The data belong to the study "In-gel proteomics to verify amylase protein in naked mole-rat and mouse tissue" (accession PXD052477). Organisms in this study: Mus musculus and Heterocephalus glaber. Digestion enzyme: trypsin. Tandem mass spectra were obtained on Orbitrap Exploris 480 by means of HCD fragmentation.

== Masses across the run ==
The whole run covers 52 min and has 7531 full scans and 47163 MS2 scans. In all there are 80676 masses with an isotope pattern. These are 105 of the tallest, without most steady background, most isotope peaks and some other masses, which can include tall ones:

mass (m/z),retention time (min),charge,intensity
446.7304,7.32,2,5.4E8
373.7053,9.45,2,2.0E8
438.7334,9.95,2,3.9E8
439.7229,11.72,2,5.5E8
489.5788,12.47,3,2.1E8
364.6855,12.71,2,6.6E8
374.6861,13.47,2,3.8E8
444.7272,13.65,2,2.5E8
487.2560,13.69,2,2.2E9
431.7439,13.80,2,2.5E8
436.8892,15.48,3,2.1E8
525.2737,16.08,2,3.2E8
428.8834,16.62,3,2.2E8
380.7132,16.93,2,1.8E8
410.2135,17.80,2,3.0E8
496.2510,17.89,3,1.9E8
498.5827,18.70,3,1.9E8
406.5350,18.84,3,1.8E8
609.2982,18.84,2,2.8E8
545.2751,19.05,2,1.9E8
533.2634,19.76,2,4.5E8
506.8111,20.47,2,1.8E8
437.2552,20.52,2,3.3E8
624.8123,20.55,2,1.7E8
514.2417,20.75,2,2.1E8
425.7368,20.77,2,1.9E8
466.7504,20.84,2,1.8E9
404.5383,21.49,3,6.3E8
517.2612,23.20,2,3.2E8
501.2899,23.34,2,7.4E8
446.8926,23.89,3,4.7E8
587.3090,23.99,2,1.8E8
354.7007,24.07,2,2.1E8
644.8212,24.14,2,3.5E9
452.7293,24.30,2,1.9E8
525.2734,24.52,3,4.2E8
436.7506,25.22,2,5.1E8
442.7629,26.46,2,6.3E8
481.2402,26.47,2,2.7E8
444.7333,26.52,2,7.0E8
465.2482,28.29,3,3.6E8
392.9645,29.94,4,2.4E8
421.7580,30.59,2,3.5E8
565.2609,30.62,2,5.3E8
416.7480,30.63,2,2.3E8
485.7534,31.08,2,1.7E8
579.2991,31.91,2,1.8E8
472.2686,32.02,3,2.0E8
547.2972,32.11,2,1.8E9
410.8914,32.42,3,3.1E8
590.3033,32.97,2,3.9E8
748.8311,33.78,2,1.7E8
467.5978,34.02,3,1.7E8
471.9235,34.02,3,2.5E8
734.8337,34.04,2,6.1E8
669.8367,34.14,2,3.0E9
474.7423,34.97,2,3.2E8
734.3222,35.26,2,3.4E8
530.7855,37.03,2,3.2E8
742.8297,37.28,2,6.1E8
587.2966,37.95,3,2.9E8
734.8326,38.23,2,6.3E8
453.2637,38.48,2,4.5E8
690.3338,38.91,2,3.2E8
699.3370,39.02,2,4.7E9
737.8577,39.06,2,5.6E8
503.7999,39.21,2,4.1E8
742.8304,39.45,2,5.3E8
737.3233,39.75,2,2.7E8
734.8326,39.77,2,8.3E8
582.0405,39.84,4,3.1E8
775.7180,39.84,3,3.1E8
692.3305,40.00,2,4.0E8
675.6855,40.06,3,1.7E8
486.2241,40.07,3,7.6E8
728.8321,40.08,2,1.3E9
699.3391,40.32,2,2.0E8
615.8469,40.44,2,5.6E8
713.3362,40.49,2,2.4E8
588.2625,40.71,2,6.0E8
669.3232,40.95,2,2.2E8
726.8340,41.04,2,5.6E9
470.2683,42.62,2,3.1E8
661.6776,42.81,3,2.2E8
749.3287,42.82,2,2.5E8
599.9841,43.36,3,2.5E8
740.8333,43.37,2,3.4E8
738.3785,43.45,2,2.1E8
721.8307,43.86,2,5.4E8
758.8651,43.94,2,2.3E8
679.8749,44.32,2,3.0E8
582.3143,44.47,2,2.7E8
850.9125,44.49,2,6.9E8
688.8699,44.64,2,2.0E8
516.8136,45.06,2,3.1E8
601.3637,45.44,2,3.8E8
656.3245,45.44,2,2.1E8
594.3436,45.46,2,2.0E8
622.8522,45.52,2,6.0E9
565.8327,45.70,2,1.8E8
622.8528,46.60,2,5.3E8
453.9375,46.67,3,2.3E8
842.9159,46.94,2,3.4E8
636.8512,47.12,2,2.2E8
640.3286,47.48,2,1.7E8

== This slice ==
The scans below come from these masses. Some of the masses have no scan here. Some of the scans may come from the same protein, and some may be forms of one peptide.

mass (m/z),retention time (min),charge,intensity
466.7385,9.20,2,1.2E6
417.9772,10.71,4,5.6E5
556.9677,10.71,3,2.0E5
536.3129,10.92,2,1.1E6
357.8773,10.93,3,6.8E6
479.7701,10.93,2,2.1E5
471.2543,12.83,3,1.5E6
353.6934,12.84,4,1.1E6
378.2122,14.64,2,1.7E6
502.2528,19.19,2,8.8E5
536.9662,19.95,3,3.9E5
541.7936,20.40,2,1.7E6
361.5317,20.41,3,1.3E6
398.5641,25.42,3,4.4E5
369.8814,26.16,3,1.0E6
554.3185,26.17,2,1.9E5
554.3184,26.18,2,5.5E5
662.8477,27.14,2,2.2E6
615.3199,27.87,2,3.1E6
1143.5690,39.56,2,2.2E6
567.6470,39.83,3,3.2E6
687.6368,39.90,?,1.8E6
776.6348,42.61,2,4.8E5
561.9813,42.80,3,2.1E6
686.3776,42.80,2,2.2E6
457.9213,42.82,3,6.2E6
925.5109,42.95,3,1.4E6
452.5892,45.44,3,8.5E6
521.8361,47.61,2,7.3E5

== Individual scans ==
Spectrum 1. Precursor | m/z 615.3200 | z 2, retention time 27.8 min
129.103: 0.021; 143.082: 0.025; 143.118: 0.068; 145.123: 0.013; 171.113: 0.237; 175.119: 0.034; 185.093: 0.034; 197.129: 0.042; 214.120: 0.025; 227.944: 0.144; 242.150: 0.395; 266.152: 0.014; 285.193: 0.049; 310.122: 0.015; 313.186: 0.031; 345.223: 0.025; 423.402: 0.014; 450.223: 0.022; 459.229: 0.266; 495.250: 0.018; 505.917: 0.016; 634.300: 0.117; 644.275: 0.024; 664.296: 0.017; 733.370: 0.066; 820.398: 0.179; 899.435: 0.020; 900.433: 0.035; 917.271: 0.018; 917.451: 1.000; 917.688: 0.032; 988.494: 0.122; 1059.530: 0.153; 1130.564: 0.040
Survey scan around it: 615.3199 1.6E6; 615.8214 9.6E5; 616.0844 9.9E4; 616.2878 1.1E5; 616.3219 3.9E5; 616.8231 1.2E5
Matches:
1. VAAAPSVC(+57.02)EAVR [secure, 99%]
Explained peaks:
internal-AA 143.082
a2 143.118
b2 171.113
y1 175.119
internal-PS 185.093
internal-AAA 214.120
b3 242.150
a4 285.193
b4 313.186
y3 345.223
y8-H2O^2 450.223
y8^2 459.229
y5 634.300
internal-PSVC(+57.02)EA 644.275
y6 733.370
y7 820.398
y8-H2O 899.435
y8-NH3 900.433
y8 917.451
y9 988.494
y10 1059.530
y11 1130.564

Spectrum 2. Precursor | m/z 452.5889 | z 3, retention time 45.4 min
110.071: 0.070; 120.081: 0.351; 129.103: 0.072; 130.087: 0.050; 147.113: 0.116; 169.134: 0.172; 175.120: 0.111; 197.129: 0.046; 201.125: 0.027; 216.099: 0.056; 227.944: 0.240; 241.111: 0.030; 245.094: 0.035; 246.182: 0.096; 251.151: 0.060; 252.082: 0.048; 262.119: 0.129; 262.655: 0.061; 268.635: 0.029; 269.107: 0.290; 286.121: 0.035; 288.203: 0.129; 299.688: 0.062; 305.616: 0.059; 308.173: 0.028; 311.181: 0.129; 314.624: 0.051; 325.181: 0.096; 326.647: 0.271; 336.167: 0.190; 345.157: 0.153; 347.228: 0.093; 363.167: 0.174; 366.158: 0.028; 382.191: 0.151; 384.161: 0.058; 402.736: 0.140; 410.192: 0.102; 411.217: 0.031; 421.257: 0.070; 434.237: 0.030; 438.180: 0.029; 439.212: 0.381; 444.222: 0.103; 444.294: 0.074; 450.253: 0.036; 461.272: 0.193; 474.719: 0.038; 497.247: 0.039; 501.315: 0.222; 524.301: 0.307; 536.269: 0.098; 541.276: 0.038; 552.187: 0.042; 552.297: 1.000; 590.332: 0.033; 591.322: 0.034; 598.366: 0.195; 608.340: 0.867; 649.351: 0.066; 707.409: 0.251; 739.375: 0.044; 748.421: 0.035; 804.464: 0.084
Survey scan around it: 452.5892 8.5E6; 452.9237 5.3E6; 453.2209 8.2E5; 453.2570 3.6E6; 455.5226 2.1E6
Matches:
1. MHLGLPVFNTVK [secure, 99%]
Explained peaks:
imm(H) 110.071
imm(F) 120.081
y1-H2O 129.103
y1-NH3 130.087
y1 147.113
internal-PV-CO 169.134
internal-PV 197.129
internal-TV 201.125
internal-NT 216.099
a2 241.111
y2 246.182
internal-HL 251.151
internal-FN 262.119
b2 269.107
internal-HLG 308.173
b6^2 325.181
internal-FNT-H2O 345.157
y3 347.228
internal-FNT 363.167
b3 382.191
y7^2 402.736
a4 411.217
internal-HLGL 421.257
b4 439.212
y4 461.272
a5 524.301
b5 552.297
y5-H2O 590.332
y5 608.340
b6 649.351
y6 707.409
b7 748.421
y7 804.464

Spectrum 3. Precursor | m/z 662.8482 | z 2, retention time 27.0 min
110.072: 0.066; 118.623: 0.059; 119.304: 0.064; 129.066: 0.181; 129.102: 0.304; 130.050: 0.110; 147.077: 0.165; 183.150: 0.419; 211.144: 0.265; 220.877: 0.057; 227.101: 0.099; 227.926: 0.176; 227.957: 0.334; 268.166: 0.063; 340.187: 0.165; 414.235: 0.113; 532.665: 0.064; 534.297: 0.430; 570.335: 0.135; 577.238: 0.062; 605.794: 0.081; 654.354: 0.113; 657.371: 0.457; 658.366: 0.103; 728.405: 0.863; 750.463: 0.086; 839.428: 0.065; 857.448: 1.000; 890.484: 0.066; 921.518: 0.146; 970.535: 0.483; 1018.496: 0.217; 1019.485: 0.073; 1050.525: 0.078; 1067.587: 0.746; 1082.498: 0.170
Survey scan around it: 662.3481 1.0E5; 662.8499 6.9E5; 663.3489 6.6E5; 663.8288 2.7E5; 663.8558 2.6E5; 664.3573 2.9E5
Matches:
1. GAEPLEASRPAVQ [secure, 99%]
Explained peaks:
b2 129.066
y1-NH3 130.050
y1 147.077
internal-PL-CO 183.150
internal-PL 211.144
internal-EP 227.101
internal-PAV 268.166
internal-EPL 340.187
y4 414.235
y10^2 534.297
y5 570.335
internal-PLEASR 654.354
y6 657.371
y7 728.405
y8 857.448
y9 970.535
y10 1067.587

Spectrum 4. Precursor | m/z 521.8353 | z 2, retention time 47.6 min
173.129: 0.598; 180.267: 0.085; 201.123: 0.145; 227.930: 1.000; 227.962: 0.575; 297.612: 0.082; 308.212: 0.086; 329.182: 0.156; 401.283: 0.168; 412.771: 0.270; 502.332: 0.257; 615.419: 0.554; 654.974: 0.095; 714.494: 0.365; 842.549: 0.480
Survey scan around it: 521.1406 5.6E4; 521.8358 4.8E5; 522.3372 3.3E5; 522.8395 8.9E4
Matches:
1. SIQVLTLLR [secure, 99%]
Explained peaks:
a2 173.129
b2 201.123
y5^2 308.212
b3 329.182
y3 401.283
y7-H2O^2 412.771
y4 502.332
y5 615.419
y6 714.494
y7 842.549

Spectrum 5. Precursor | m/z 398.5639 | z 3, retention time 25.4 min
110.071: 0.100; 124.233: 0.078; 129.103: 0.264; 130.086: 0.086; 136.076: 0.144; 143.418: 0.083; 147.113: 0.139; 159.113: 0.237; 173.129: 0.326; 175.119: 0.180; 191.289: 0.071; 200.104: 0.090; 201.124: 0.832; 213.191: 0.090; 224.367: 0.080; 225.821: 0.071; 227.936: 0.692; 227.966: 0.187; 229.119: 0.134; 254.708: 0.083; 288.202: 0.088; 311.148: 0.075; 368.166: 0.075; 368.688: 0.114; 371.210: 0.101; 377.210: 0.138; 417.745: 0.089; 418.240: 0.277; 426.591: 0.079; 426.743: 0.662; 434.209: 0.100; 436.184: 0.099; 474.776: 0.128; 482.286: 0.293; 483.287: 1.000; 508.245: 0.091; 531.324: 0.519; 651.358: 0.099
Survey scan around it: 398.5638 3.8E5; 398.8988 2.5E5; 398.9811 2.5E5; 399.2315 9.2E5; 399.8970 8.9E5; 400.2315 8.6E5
Matches:
1. DLIVRDHGIR [secure, 99%]
Explained peaks:
imm(H) 110.071
y1 175.119
a2 201.124
b2 229.119
y2 288.202
y6^2 377.210
y7-H2O^2 417.745
y7^2 426.743
y8-NH3^2 474.776
y4 482.286
y8^2 483.287
y9-NH3^2 531.324

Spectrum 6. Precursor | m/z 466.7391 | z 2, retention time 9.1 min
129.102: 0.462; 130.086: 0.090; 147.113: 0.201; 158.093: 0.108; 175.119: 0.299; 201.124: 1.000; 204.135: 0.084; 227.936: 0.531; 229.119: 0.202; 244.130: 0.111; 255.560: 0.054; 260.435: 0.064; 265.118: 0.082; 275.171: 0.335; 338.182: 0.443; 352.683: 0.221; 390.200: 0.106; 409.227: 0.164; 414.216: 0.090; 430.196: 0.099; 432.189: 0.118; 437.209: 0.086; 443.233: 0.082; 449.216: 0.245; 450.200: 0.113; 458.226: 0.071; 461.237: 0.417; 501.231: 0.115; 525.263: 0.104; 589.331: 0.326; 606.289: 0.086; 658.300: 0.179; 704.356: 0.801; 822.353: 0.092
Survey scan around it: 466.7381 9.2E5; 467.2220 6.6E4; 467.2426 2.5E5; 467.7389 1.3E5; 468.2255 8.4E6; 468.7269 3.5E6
Matches:
1. DLDKADAGK [secure, 99%]
Explained peaks:
y1-H2O 129.102
y1-NH3 130.086
y1 147.113
a2 201.124
y2 204.135
b2 229.119
internal-DK 244.130
y3 275.171
y7^2 352.683
y4 390.200
y8^2 409.227
internal-DKAD 430.196
precursor-NH3^2 458.226
y5 461.237
b5-H2O 525.263
y6 589.331
b6 658.300
y7 704.356

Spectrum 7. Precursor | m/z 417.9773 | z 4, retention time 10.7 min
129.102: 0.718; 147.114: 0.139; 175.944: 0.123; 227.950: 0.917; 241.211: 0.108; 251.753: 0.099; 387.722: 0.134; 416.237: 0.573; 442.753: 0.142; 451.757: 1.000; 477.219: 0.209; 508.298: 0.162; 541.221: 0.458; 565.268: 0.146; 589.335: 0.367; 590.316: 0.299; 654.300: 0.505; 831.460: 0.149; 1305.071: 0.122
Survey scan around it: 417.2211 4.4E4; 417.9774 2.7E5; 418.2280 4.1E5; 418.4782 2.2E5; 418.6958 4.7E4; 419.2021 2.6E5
Matches:
1. M(+15.99)GHAGAIIAGGKGGAKEK [probable, 90%]
Explained peaks:
y1-H2O 129.102
y1 147.114
y8^2 387.722
y9^2 416.237
y10-H2O^2 442.753
y10^2 451.757
b6-CH4SO 477.219
y11^2 508.298
b6 541.221
y6 589.335
b7 654.300
y9 831.460

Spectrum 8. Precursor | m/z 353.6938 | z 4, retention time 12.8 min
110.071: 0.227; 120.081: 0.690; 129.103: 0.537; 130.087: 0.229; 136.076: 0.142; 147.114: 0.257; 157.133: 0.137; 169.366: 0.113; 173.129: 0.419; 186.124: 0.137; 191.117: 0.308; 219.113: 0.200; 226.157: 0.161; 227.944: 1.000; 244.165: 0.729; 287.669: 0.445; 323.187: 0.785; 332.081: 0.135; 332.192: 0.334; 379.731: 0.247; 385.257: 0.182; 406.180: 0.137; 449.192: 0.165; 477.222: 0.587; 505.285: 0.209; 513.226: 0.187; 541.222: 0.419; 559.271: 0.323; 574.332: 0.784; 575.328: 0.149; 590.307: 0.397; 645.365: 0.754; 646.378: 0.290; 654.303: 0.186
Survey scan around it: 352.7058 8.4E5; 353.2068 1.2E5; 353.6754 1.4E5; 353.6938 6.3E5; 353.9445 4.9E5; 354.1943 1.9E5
Relative to scan 7, the neutral mass is about 257.13 Da lighter. The peaks in common include scan 7's b6, b7 and y1. Shifted by that mass, divided by the ion's charge: scan 7's y6 to 332.192 (y4 here), y9 to 574.332 (y7 here), y9^2 to 287.669 (y7^2 here), y10^2 to 323.187 (y8^2 here), y11^2 to 379.731 (y9^2 here).
Matches:
1. M(+15.99)GHAGAIIAGGKGGAK [probable, 90%]
Explained peaks:
imm(H) 110.071
y1-H2O 129.103
y1-NH3 130.087
y1 147.114
y7^2 287.669
y8^2 323.187
y4 332.192
y9^2 379.731
b6-CH4SO 477.222
a6 513.226
b6 541.222
y7 574.332
b7-CH4SO 590.307
y8 645.365
b7 654.303

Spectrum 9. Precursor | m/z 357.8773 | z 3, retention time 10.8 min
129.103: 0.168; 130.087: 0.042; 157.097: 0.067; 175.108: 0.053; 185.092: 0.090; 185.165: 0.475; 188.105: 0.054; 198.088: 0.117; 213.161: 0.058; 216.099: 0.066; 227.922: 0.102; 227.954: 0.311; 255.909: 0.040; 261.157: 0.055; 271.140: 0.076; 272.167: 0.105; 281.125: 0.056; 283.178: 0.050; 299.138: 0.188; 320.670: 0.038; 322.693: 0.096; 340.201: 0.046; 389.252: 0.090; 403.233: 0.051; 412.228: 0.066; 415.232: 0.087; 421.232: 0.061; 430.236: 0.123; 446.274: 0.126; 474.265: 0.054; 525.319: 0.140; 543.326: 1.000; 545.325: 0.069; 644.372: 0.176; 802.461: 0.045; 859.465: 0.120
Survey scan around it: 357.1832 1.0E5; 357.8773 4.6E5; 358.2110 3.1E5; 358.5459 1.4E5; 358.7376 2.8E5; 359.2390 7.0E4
Matches:
1. LVGGTTPGKGGK [secure, 99%]
Explained peaks:
y1-H2O 129.103
y1-NH3 130.087
internal-VG 157.097
a2 185.165
internal-GGT-H2O 198.088
b2 213.161
internal-GGT 216.099
y3 261.157
y6^2 272.167
internal-PGK 283.178
y7^2 322.693
internal-PGKG 340.201
y4 389.252
y10-H2O^2 421.232
y10^2 430.236
y5 446.274
y6 543.326
y7 644.372
y10 859.465

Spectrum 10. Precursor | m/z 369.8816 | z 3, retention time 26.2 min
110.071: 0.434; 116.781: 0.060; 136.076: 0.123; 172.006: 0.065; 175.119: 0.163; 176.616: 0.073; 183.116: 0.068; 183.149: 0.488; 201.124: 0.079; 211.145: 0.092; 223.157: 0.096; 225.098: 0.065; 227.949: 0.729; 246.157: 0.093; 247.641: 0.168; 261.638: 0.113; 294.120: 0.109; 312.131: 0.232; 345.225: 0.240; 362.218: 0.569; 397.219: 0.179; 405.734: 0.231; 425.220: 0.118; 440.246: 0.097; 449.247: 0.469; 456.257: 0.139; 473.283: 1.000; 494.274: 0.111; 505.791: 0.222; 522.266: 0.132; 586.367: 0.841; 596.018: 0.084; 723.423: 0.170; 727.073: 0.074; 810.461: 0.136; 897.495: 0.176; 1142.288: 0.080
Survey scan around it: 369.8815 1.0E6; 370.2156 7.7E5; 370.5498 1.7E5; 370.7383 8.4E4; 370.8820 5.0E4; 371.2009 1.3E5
Matches:
1. PISSHIQVAR [secure, 99%]
Explained peaks:
imm(H) 110.071
y1 175.119
a2 183.149
internal-IS 201.124
b2 211.145
internal-SH 225.098
y2 246.157
b5^2 261.638
internal-SSH-H2O 294.120
internal-SSH 312.131
y3 345.225
y6^2 362.218
y7-NH3^2 397.219
y7^2 405.734
y8-H2O^2 440.246
y8^2 449.247
y4-NH3 456.257
y4 473.283
a5 494.274
y9^2 505.791
b5 522.266
y5 586.367
y6 723.423
y7 810.461
y8 897.495

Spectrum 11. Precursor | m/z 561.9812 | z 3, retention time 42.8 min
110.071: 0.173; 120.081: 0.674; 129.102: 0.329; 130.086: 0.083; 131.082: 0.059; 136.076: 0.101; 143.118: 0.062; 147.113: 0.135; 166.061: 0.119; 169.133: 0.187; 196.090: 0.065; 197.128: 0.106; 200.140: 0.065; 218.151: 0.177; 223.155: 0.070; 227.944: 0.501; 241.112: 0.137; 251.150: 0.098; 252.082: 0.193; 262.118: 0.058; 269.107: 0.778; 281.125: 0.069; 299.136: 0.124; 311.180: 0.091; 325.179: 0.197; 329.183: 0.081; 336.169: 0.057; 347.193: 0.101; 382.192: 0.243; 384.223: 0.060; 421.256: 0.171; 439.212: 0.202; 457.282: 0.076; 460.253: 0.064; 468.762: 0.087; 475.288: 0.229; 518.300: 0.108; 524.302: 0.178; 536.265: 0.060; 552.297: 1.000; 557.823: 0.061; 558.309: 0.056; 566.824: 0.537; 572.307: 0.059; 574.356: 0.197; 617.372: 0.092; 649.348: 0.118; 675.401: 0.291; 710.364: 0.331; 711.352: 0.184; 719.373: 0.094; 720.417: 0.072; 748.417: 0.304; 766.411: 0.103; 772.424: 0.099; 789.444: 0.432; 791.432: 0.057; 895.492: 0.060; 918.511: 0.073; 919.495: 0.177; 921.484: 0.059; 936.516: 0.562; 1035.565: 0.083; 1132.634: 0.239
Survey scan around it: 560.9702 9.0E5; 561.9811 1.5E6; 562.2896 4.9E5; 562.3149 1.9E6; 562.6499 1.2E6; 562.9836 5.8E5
Compared with scan 2, this peptide measures about 328.18 Da heavier. Shared peaks include scan 2's b2, b3, b4, b5, b6, b6^2, b7 and y1. Shifted by that mass: that scan's y2 to 574.356 (y5 here), y3 to 675.401 (y6 here), y4 to 789.444 (y7 here), y5 to 936.516 (y8 here), y7 to 1132.634 (y10 here).
Matches:
1. MHLGLPVFNTVKEAK [secure, 99%]
Explained peaks:
imm(H) 110.071
imm(F) 120.081
y1-H2O 129.102
y1-NH3 130.086
y1 147.113
internal-PV-CO 169.133
internal-PV 197.128
y2-H2O 200.140
y2 218.151
internal-HL-CO 223.155
a2 241.112
internal-HL 251.150
internal-FN 262.118
b2 269.107
b6^2 325.179
y3-H2O 329.183
y3 347.193
b3 382.192
internal-HLGL 421.256
b4 439.212
y4-H2O 457.282
y8-NH3^2 460.253
y8^2 468.762
y4 475.288
y9^2 518.300
a5 524.302
b5 552.297
y10-H2O^2 557.823
y10-NH3^2 558.309
y10^2 566.824
y5 574.356
b6 649.348
y6 675.401
b7 748.417
y7-NH3 772.424
y7 789.444
b8 895.492
y8-H2O 918.511
y8-NH3 919.495
y8 936.516
y10 1132.634

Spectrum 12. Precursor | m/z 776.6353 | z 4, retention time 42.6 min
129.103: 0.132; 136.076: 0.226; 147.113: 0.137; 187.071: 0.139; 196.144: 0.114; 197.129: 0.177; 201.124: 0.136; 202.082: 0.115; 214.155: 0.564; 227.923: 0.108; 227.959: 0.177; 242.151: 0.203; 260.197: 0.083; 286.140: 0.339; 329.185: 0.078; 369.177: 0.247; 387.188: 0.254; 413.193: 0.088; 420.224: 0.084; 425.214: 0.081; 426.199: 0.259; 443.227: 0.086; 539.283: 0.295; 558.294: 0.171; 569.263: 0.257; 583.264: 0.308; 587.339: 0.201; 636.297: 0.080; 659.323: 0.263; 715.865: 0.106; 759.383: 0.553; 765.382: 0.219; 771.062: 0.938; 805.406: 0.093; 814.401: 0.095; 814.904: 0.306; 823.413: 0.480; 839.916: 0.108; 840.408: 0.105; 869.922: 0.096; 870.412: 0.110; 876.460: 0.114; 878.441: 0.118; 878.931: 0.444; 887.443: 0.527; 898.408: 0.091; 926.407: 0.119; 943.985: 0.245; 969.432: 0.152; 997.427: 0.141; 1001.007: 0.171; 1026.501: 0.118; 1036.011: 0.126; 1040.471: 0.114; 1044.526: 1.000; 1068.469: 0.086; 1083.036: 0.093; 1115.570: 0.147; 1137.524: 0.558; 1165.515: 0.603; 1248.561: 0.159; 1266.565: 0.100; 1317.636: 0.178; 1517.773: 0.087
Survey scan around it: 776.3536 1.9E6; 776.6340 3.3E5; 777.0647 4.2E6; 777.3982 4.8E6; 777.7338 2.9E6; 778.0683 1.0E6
Matches:
1. FQHVIETPKPGEWELSGYEAAM(+15.99)PITEK [uncertain, 60%]
Explained peaks:
y1-H2O 129.103
imm(Y) 136.076
y1 147.113
b3 413.193
y5 587.339
y7 805.406
b14^2 839.916
b15-H2O^2 887.443

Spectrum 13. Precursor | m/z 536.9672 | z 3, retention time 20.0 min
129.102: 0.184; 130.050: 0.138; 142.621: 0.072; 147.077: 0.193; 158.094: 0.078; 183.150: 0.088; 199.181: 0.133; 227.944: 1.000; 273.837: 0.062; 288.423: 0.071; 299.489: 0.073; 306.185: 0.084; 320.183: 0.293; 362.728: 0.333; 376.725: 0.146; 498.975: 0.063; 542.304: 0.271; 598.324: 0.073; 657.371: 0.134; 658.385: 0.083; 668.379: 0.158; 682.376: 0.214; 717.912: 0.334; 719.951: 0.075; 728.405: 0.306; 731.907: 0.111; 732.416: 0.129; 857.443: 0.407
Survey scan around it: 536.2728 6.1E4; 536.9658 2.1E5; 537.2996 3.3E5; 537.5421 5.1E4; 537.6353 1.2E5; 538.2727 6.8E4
Relative to scan 3, the neutral mass is about 284.20 Da heavier. The peaks in common include that scan's y1, y6, y7 and y8.
Matches:
1. KRGAEPLEASRPAVQ [secure, 99%]
Explained peaks:
y1-NH3 130.050
y1 147.077
b6^2 320.183
b7^2 376.725
b5 542.304
b11^2 598.324
y6 657.371
b13^2 682.376
y7 728.405
b14^2 731.907
y8 857.443

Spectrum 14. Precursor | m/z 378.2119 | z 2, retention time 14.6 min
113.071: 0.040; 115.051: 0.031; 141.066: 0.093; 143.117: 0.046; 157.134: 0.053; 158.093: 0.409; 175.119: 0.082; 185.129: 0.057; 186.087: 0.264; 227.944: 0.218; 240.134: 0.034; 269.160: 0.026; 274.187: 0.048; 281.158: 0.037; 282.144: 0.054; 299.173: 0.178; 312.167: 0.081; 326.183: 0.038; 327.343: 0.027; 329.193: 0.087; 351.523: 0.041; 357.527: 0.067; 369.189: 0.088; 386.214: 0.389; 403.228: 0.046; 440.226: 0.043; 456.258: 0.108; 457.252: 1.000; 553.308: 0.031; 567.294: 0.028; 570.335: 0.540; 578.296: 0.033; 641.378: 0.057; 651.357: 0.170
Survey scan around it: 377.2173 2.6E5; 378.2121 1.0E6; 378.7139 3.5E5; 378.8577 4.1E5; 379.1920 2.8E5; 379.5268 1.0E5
Matches:
1. NALAGPGR [secure, 99%]
Explained peaks:
internal-AL-CO 157.134
a2 158.093
y1 175.119
internal-AL 185.129
b2 186.087
b3-H2O 281.158
b3-NH3 282.144
b3 299.173
y3-NH3 312.167
y3 329.193
y4-NH3 369.189
y4 386.214
y5-NH3 440.226
y5 457.252
y6-NH3 553.308
y6 570.335
y7 641.378

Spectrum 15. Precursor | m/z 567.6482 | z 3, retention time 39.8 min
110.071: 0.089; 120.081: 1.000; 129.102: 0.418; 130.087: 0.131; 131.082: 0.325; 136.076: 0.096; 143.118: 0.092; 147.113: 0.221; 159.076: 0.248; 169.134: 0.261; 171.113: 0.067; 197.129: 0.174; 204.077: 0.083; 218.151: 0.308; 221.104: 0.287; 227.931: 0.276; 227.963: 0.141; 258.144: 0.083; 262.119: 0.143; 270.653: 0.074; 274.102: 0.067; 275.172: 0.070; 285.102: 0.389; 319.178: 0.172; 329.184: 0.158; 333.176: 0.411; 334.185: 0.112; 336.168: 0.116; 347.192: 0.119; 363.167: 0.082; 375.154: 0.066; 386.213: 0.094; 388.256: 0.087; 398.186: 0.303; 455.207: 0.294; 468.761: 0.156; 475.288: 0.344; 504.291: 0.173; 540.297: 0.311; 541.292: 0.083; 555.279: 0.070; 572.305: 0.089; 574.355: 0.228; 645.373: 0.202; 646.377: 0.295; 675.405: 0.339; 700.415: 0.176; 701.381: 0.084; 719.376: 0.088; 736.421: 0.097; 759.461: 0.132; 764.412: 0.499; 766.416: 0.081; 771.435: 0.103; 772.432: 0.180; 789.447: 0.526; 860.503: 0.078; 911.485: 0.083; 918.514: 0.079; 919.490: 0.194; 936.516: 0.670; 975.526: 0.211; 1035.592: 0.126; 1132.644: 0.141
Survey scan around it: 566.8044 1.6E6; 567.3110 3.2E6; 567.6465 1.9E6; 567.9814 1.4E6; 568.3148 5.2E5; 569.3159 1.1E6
Matches:
1. M(+15.99)HLGLPVFNTVKEAK picked at isotope +1 [secure, 98%]
Explained peaks:
imm(H) 110.071
imm(F) 120.081
y1-H2O 129.102
y1-NH3 130.087
internal-LG-CO 143.118
y1 147.113
internal-PV-CO 169.134
internal-LG 171.113
internal-PV 197.129
y2 218.151
b2-CH4SO 221.104
internal-KE 258.144
internal-FN 262.119
b2 285.102
y3-H2O 329.184
b6^2 333.176
b3-CH4SO 334.185
y3 347.192
internal-FNT 363.167
b3 398.186
b4 455.207
y8^2 468.761
y4 475.288
b5-CH4SO 504.291
b10-NH3^2 555.279
y5 574.355
y6 675.405
b7-CH4SO 700.415
a7 736.421
b7 764.412
y7-H2O 771.435
y7-H2O 13C 772.432
y7 789.447
b8 911.485
y8-H2O 918.514
y8-NH3 919.490
y8 936.516
y9 1035.592
y10 1132.644

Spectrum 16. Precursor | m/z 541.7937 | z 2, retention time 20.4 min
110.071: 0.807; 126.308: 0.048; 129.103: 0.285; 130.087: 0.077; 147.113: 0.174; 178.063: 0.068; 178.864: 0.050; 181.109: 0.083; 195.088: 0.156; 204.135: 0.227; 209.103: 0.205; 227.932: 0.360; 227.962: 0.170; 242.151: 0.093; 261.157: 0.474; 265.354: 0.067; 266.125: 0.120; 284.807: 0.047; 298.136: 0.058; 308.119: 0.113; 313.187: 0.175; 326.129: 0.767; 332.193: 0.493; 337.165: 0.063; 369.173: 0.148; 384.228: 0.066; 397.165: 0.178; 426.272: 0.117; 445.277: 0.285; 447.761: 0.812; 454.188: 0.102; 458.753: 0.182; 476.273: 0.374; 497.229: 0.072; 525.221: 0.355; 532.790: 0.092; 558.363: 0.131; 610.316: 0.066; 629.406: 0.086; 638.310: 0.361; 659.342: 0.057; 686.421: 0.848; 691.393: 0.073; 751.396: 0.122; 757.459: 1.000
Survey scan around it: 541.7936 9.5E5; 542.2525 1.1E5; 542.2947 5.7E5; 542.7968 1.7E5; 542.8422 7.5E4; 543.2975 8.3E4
Matches:
1. MGHAGAIIAGGK [secure, 99%]
Explained peaks:
imm(H) 110.071
y1-H2O 129.103
y1-NH3 130.087
y1 147.113
internal-HA-CO 181.109
internal-GH 195.088
y2 204.135
internal-HA 209.103
internal-GAI 242.151
y3 261.157
internal-GHA 266.125
a3 298.136
b3-H2O 308.119
internal-AGAI 313.187
b3 326.129
y4 332.193
internal-HAGA 337.165
a4 369.173
b4 397.165
y5 445.277
y10^2 447.761
b5 454.188
y11^2 476.273
a6 497.229
b6 525.221
precursor-H2O^2 532.790
y6 558.363
a7 610.316
y7 629.406
b7 638.310
y8 686.421
b8 751.396
y9 757.459

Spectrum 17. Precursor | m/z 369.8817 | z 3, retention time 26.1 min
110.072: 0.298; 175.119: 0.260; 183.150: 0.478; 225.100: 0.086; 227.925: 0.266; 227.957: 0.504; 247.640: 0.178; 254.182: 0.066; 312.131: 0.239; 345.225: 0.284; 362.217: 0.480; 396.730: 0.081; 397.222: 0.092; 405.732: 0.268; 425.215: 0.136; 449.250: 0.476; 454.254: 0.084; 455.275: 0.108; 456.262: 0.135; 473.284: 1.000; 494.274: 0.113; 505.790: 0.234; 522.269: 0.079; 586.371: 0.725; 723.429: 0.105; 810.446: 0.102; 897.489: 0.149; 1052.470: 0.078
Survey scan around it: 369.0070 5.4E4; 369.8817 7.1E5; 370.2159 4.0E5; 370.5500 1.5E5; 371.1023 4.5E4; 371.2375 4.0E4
The same precursor as scan 10 and at about the same time. Shared peaks include that scan's y4, y5, y6, y6^2, y7^2, y8, y8^2 and y9^2.
Matches:
1. PISSHIQVAR [secure, 99%]
Explained peaks:
imm(H) 110.072
y1 175.119
a2 183.150
internal-SH 225.100
internal-SSH 312.131
y3 345.225
y6^2 362.217
y7-H2O^2 396.730
y7-NH3^2 397.222
y7^2 405.732
internal-ISSH 425.215
y8^2 449.250
y4-H2O 455.275
y4-NH3 456.262
y4 473.284
a5 494.274
y9^2 505.790
b5 522.269
y5 586.371
y6 723.429
y8 897.489

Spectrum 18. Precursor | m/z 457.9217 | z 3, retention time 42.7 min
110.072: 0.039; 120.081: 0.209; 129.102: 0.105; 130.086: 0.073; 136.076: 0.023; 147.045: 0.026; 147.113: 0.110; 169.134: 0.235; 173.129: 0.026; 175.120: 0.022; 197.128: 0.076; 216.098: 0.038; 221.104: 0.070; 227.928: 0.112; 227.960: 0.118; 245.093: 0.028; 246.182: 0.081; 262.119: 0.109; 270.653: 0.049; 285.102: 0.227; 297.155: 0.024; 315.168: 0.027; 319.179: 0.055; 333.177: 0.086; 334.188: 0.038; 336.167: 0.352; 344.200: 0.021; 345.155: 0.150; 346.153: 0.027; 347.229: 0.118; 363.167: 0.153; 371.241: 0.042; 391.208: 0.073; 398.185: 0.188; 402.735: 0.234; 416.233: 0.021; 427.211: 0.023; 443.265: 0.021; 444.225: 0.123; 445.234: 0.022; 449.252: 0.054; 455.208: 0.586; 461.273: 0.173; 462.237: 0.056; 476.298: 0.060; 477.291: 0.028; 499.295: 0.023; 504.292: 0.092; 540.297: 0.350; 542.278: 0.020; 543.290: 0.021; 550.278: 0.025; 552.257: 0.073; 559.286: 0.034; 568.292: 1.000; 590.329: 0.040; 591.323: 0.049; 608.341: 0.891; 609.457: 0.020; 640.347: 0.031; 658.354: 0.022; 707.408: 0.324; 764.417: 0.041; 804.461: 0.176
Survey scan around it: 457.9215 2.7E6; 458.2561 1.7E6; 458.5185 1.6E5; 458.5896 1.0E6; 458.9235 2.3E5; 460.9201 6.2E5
Compared with scan 2, this peptide measures about 16.00 Da heavier. The peaks in common include that scan's y1, y2, y3, y4, y5, y6, y7 and y7^2. Shifted by that mass, divided by the ion's charge: that scan's b2 to 285.102, b3 to 398.185, b4 to 455.208, b5 to 568.292, b6^2 to 333.177.
Matches:
1. M(+15.99)HLGLPVFNTVK [secure, 99%]
Explained peaks:
imm(H) 110.072
imm(F) 120.081
y1-H2O 129.102
y1-NH3 130.086
y1 147.113
internal-PV-CO 169.134
internal-PV 197.128
internal-NT 216.098
b2-CH4SO 221.104
y2 246.182
internal-FN 262.119
b2 285.102
internal-NTV-H2O 297.155
internal-NTV 315.168
b6^2 333.177
b3-CH4SO 334.188
internal-PVF 344.200
internal-FNT-H2O 345.155
y3 347.229
internal-FNT 363.167
b4-CH4SO 391.208
b3 398.185
y7^2 402.735
a4 427.211
y4-H2O 443.265
b4 455.208
y4 461.273
internal-VFNT 462.237
b5-CH4SO 504.292
a5 540.297
b5-H2O 550.278
internal-PVFNT 559.286
b5 568.292
y5-H2O 590.329
y5 608.341
internal-PVFNTV 658.354
y6 707.408
b7 764.417
y7 804.461

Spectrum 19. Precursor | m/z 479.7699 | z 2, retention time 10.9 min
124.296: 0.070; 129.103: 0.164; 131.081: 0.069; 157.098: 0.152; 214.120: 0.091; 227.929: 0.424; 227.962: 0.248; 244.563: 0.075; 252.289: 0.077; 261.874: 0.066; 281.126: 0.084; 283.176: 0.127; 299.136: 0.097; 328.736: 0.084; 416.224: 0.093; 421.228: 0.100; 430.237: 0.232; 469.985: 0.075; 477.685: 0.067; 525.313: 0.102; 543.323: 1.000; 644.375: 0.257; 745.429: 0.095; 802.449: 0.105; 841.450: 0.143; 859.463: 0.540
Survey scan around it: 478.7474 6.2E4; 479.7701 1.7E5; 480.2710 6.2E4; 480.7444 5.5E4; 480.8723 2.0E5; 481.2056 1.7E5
Against scan 9, this peptide measures about 113.08 Da lighter. The two peak together, so the shorter may have broken off the longer in the ion source. The peaks in common include scan 9's y6, y7, y10 and y10^2.
Matches:
1. VGGTTPGKGGK [secure, 99%]
Explained peaks:
a2 129.103
b2 157.098
b3 214.120
internal-PGK 283.176
y10-H2O^2 421.228
y10^2 430.237
y6 543.323
y7 644.375
y8 745.429
y9 802.449
y10-H2O 841.450
y10 859.463

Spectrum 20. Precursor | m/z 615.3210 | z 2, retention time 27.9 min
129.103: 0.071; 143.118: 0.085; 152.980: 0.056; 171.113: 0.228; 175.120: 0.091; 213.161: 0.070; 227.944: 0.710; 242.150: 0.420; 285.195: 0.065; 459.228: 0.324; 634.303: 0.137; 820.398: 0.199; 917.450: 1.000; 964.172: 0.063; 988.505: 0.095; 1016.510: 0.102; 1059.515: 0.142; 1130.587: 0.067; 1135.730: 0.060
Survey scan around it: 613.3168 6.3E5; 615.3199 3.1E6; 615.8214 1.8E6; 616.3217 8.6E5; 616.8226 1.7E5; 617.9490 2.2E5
Same precursor as scan 1 and at about the same time. Shared peaks include that scan's b3, y1, y5, y7, y8, y8^2, y9 and y10.
Matches:
1. VAAAPSVC(+57.02)EAVR [secure, 99%]
Explained peaks:
a2 143.118
b2 171.113
y1 175.120
b3 242.150
y8^2 459.228
y5 634.303
y7 820.398
y8 917.450
y9 988.505
y10 1059.515

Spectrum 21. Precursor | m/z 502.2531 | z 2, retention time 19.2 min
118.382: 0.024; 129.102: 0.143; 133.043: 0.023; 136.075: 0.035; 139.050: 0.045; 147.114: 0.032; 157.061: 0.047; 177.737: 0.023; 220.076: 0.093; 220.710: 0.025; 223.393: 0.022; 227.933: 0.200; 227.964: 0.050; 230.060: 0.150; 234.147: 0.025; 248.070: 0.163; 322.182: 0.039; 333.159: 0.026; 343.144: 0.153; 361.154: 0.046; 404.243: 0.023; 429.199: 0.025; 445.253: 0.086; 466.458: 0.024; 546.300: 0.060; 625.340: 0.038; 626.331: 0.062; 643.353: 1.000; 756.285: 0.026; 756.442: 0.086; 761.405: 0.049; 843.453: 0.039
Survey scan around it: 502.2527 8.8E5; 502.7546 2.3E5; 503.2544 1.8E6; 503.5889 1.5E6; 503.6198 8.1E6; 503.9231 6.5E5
Matches:
1. C(+57.02)SLPGARDK [favoured, 75%]
2. C(+57.02)SIPTAQAR [outside chance, 10%]
Explained peaks for the leading candidate:
y1-H2O 129.102
a1 133.043
y1 147.114
a2 220.076
b2-H2O 230.060
b2 248.070
y6^2 322.182
a3 333.159
b3-H2O 343.144
b3 361.154
b8^2 429.199
y5 546.300
y6-H2O 625.340
y6-NH3 626.331
y6 643.353
y7 756.442
y8 843.453

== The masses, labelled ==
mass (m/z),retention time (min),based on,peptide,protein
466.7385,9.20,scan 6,DLDKADAGK,GCKR
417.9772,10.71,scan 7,M(+15.99)GHAGAIIAGGKGGAKEK,SUCLG1
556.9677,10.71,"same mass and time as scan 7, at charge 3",M(+15.99)GHAGAIIAGGKGGAKEK,SUCLG1
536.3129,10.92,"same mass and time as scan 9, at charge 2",LVGGTTPGKGGK,SUCLG1
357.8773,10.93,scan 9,LVGGTTPGKGGK,SUCLG1
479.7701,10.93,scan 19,VGGTTPGKGGK,SUCLG1
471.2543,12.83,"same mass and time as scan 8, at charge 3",M(+15.99)GHAGAIIAGGKGGAK,SUCLG1
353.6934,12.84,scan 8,M(+15.99)GHAGAIIAGGKGGAK,SUCLG1
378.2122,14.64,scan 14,NALAGPGR,GCKR
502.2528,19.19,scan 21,C(+57.02)SLPGARDK (uncertain),-
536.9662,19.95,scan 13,KRGAEPLEASRPAVQ,GCKR
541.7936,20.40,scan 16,MGHAGAIIAGGK,SUCLG1
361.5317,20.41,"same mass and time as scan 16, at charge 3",MGHAGAIIAGGK,SUCLG1
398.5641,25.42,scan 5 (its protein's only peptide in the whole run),DLIVRDHGIR,Eppk1 (rests on one peptide)
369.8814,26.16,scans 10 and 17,PISSHIQVAR,GCKR
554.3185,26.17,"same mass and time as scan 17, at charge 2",PISSHIQVAR,GCKR
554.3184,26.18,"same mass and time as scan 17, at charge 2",PISSHIQVAR,GCKR
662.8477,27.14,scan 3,GAEPLEASRPAVQ,GCKR
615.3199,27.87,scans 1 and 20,VAAAPSVC(+57.02)EAVR,GCKR
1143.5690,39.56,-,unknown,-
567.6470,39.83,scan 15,M(+15.99)HLGLPVFNTVKEAK picked at isotope +1,SUCLG1
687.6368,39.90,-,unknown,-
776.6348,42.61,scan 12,FQHVIETPKPGEWELSGYEAAM(+15.99)PITEK (uncertain),"GCKR, if the peptide is right"
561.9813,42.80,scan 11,MHLGLPVFNTVKEAK,SUCLG1
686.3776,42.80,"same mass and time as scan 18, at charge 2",M(+15.99)HLGLPVFNTVK,SUCLG1
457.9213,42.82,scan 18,M(+15.99)HLGLPVFNTVK,SUCLG1
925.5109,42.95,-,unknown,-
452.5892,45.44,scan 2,MHLGLPVFNTVK,SUCLG1
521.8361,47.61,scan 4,SIQVLTLLR,Tmed1

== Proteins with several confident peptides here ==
- Scans 1, 3, 6, 10, 13, 14, 17 and 20: 6 peptides of Glucokinase regulatory protein (GCKR, A0A0P6JBG8, Heterocephalus glaber). These scans cover residues 40-48, 556-565 and 591-625 of its 625 residues. Scan 12 may belong here too.
- Scans 2, 7, 8, 9, 11, 15, 16, 18 and 19: 7 peptides of Succinate--CoA ligase [ADP/GDP-forming] subunit alpha, mitochondrial (SUCLG1, G5BVG8, Heterocephalus glaber). These scans cover residues 82-108 and 297-314 of its 403 residues.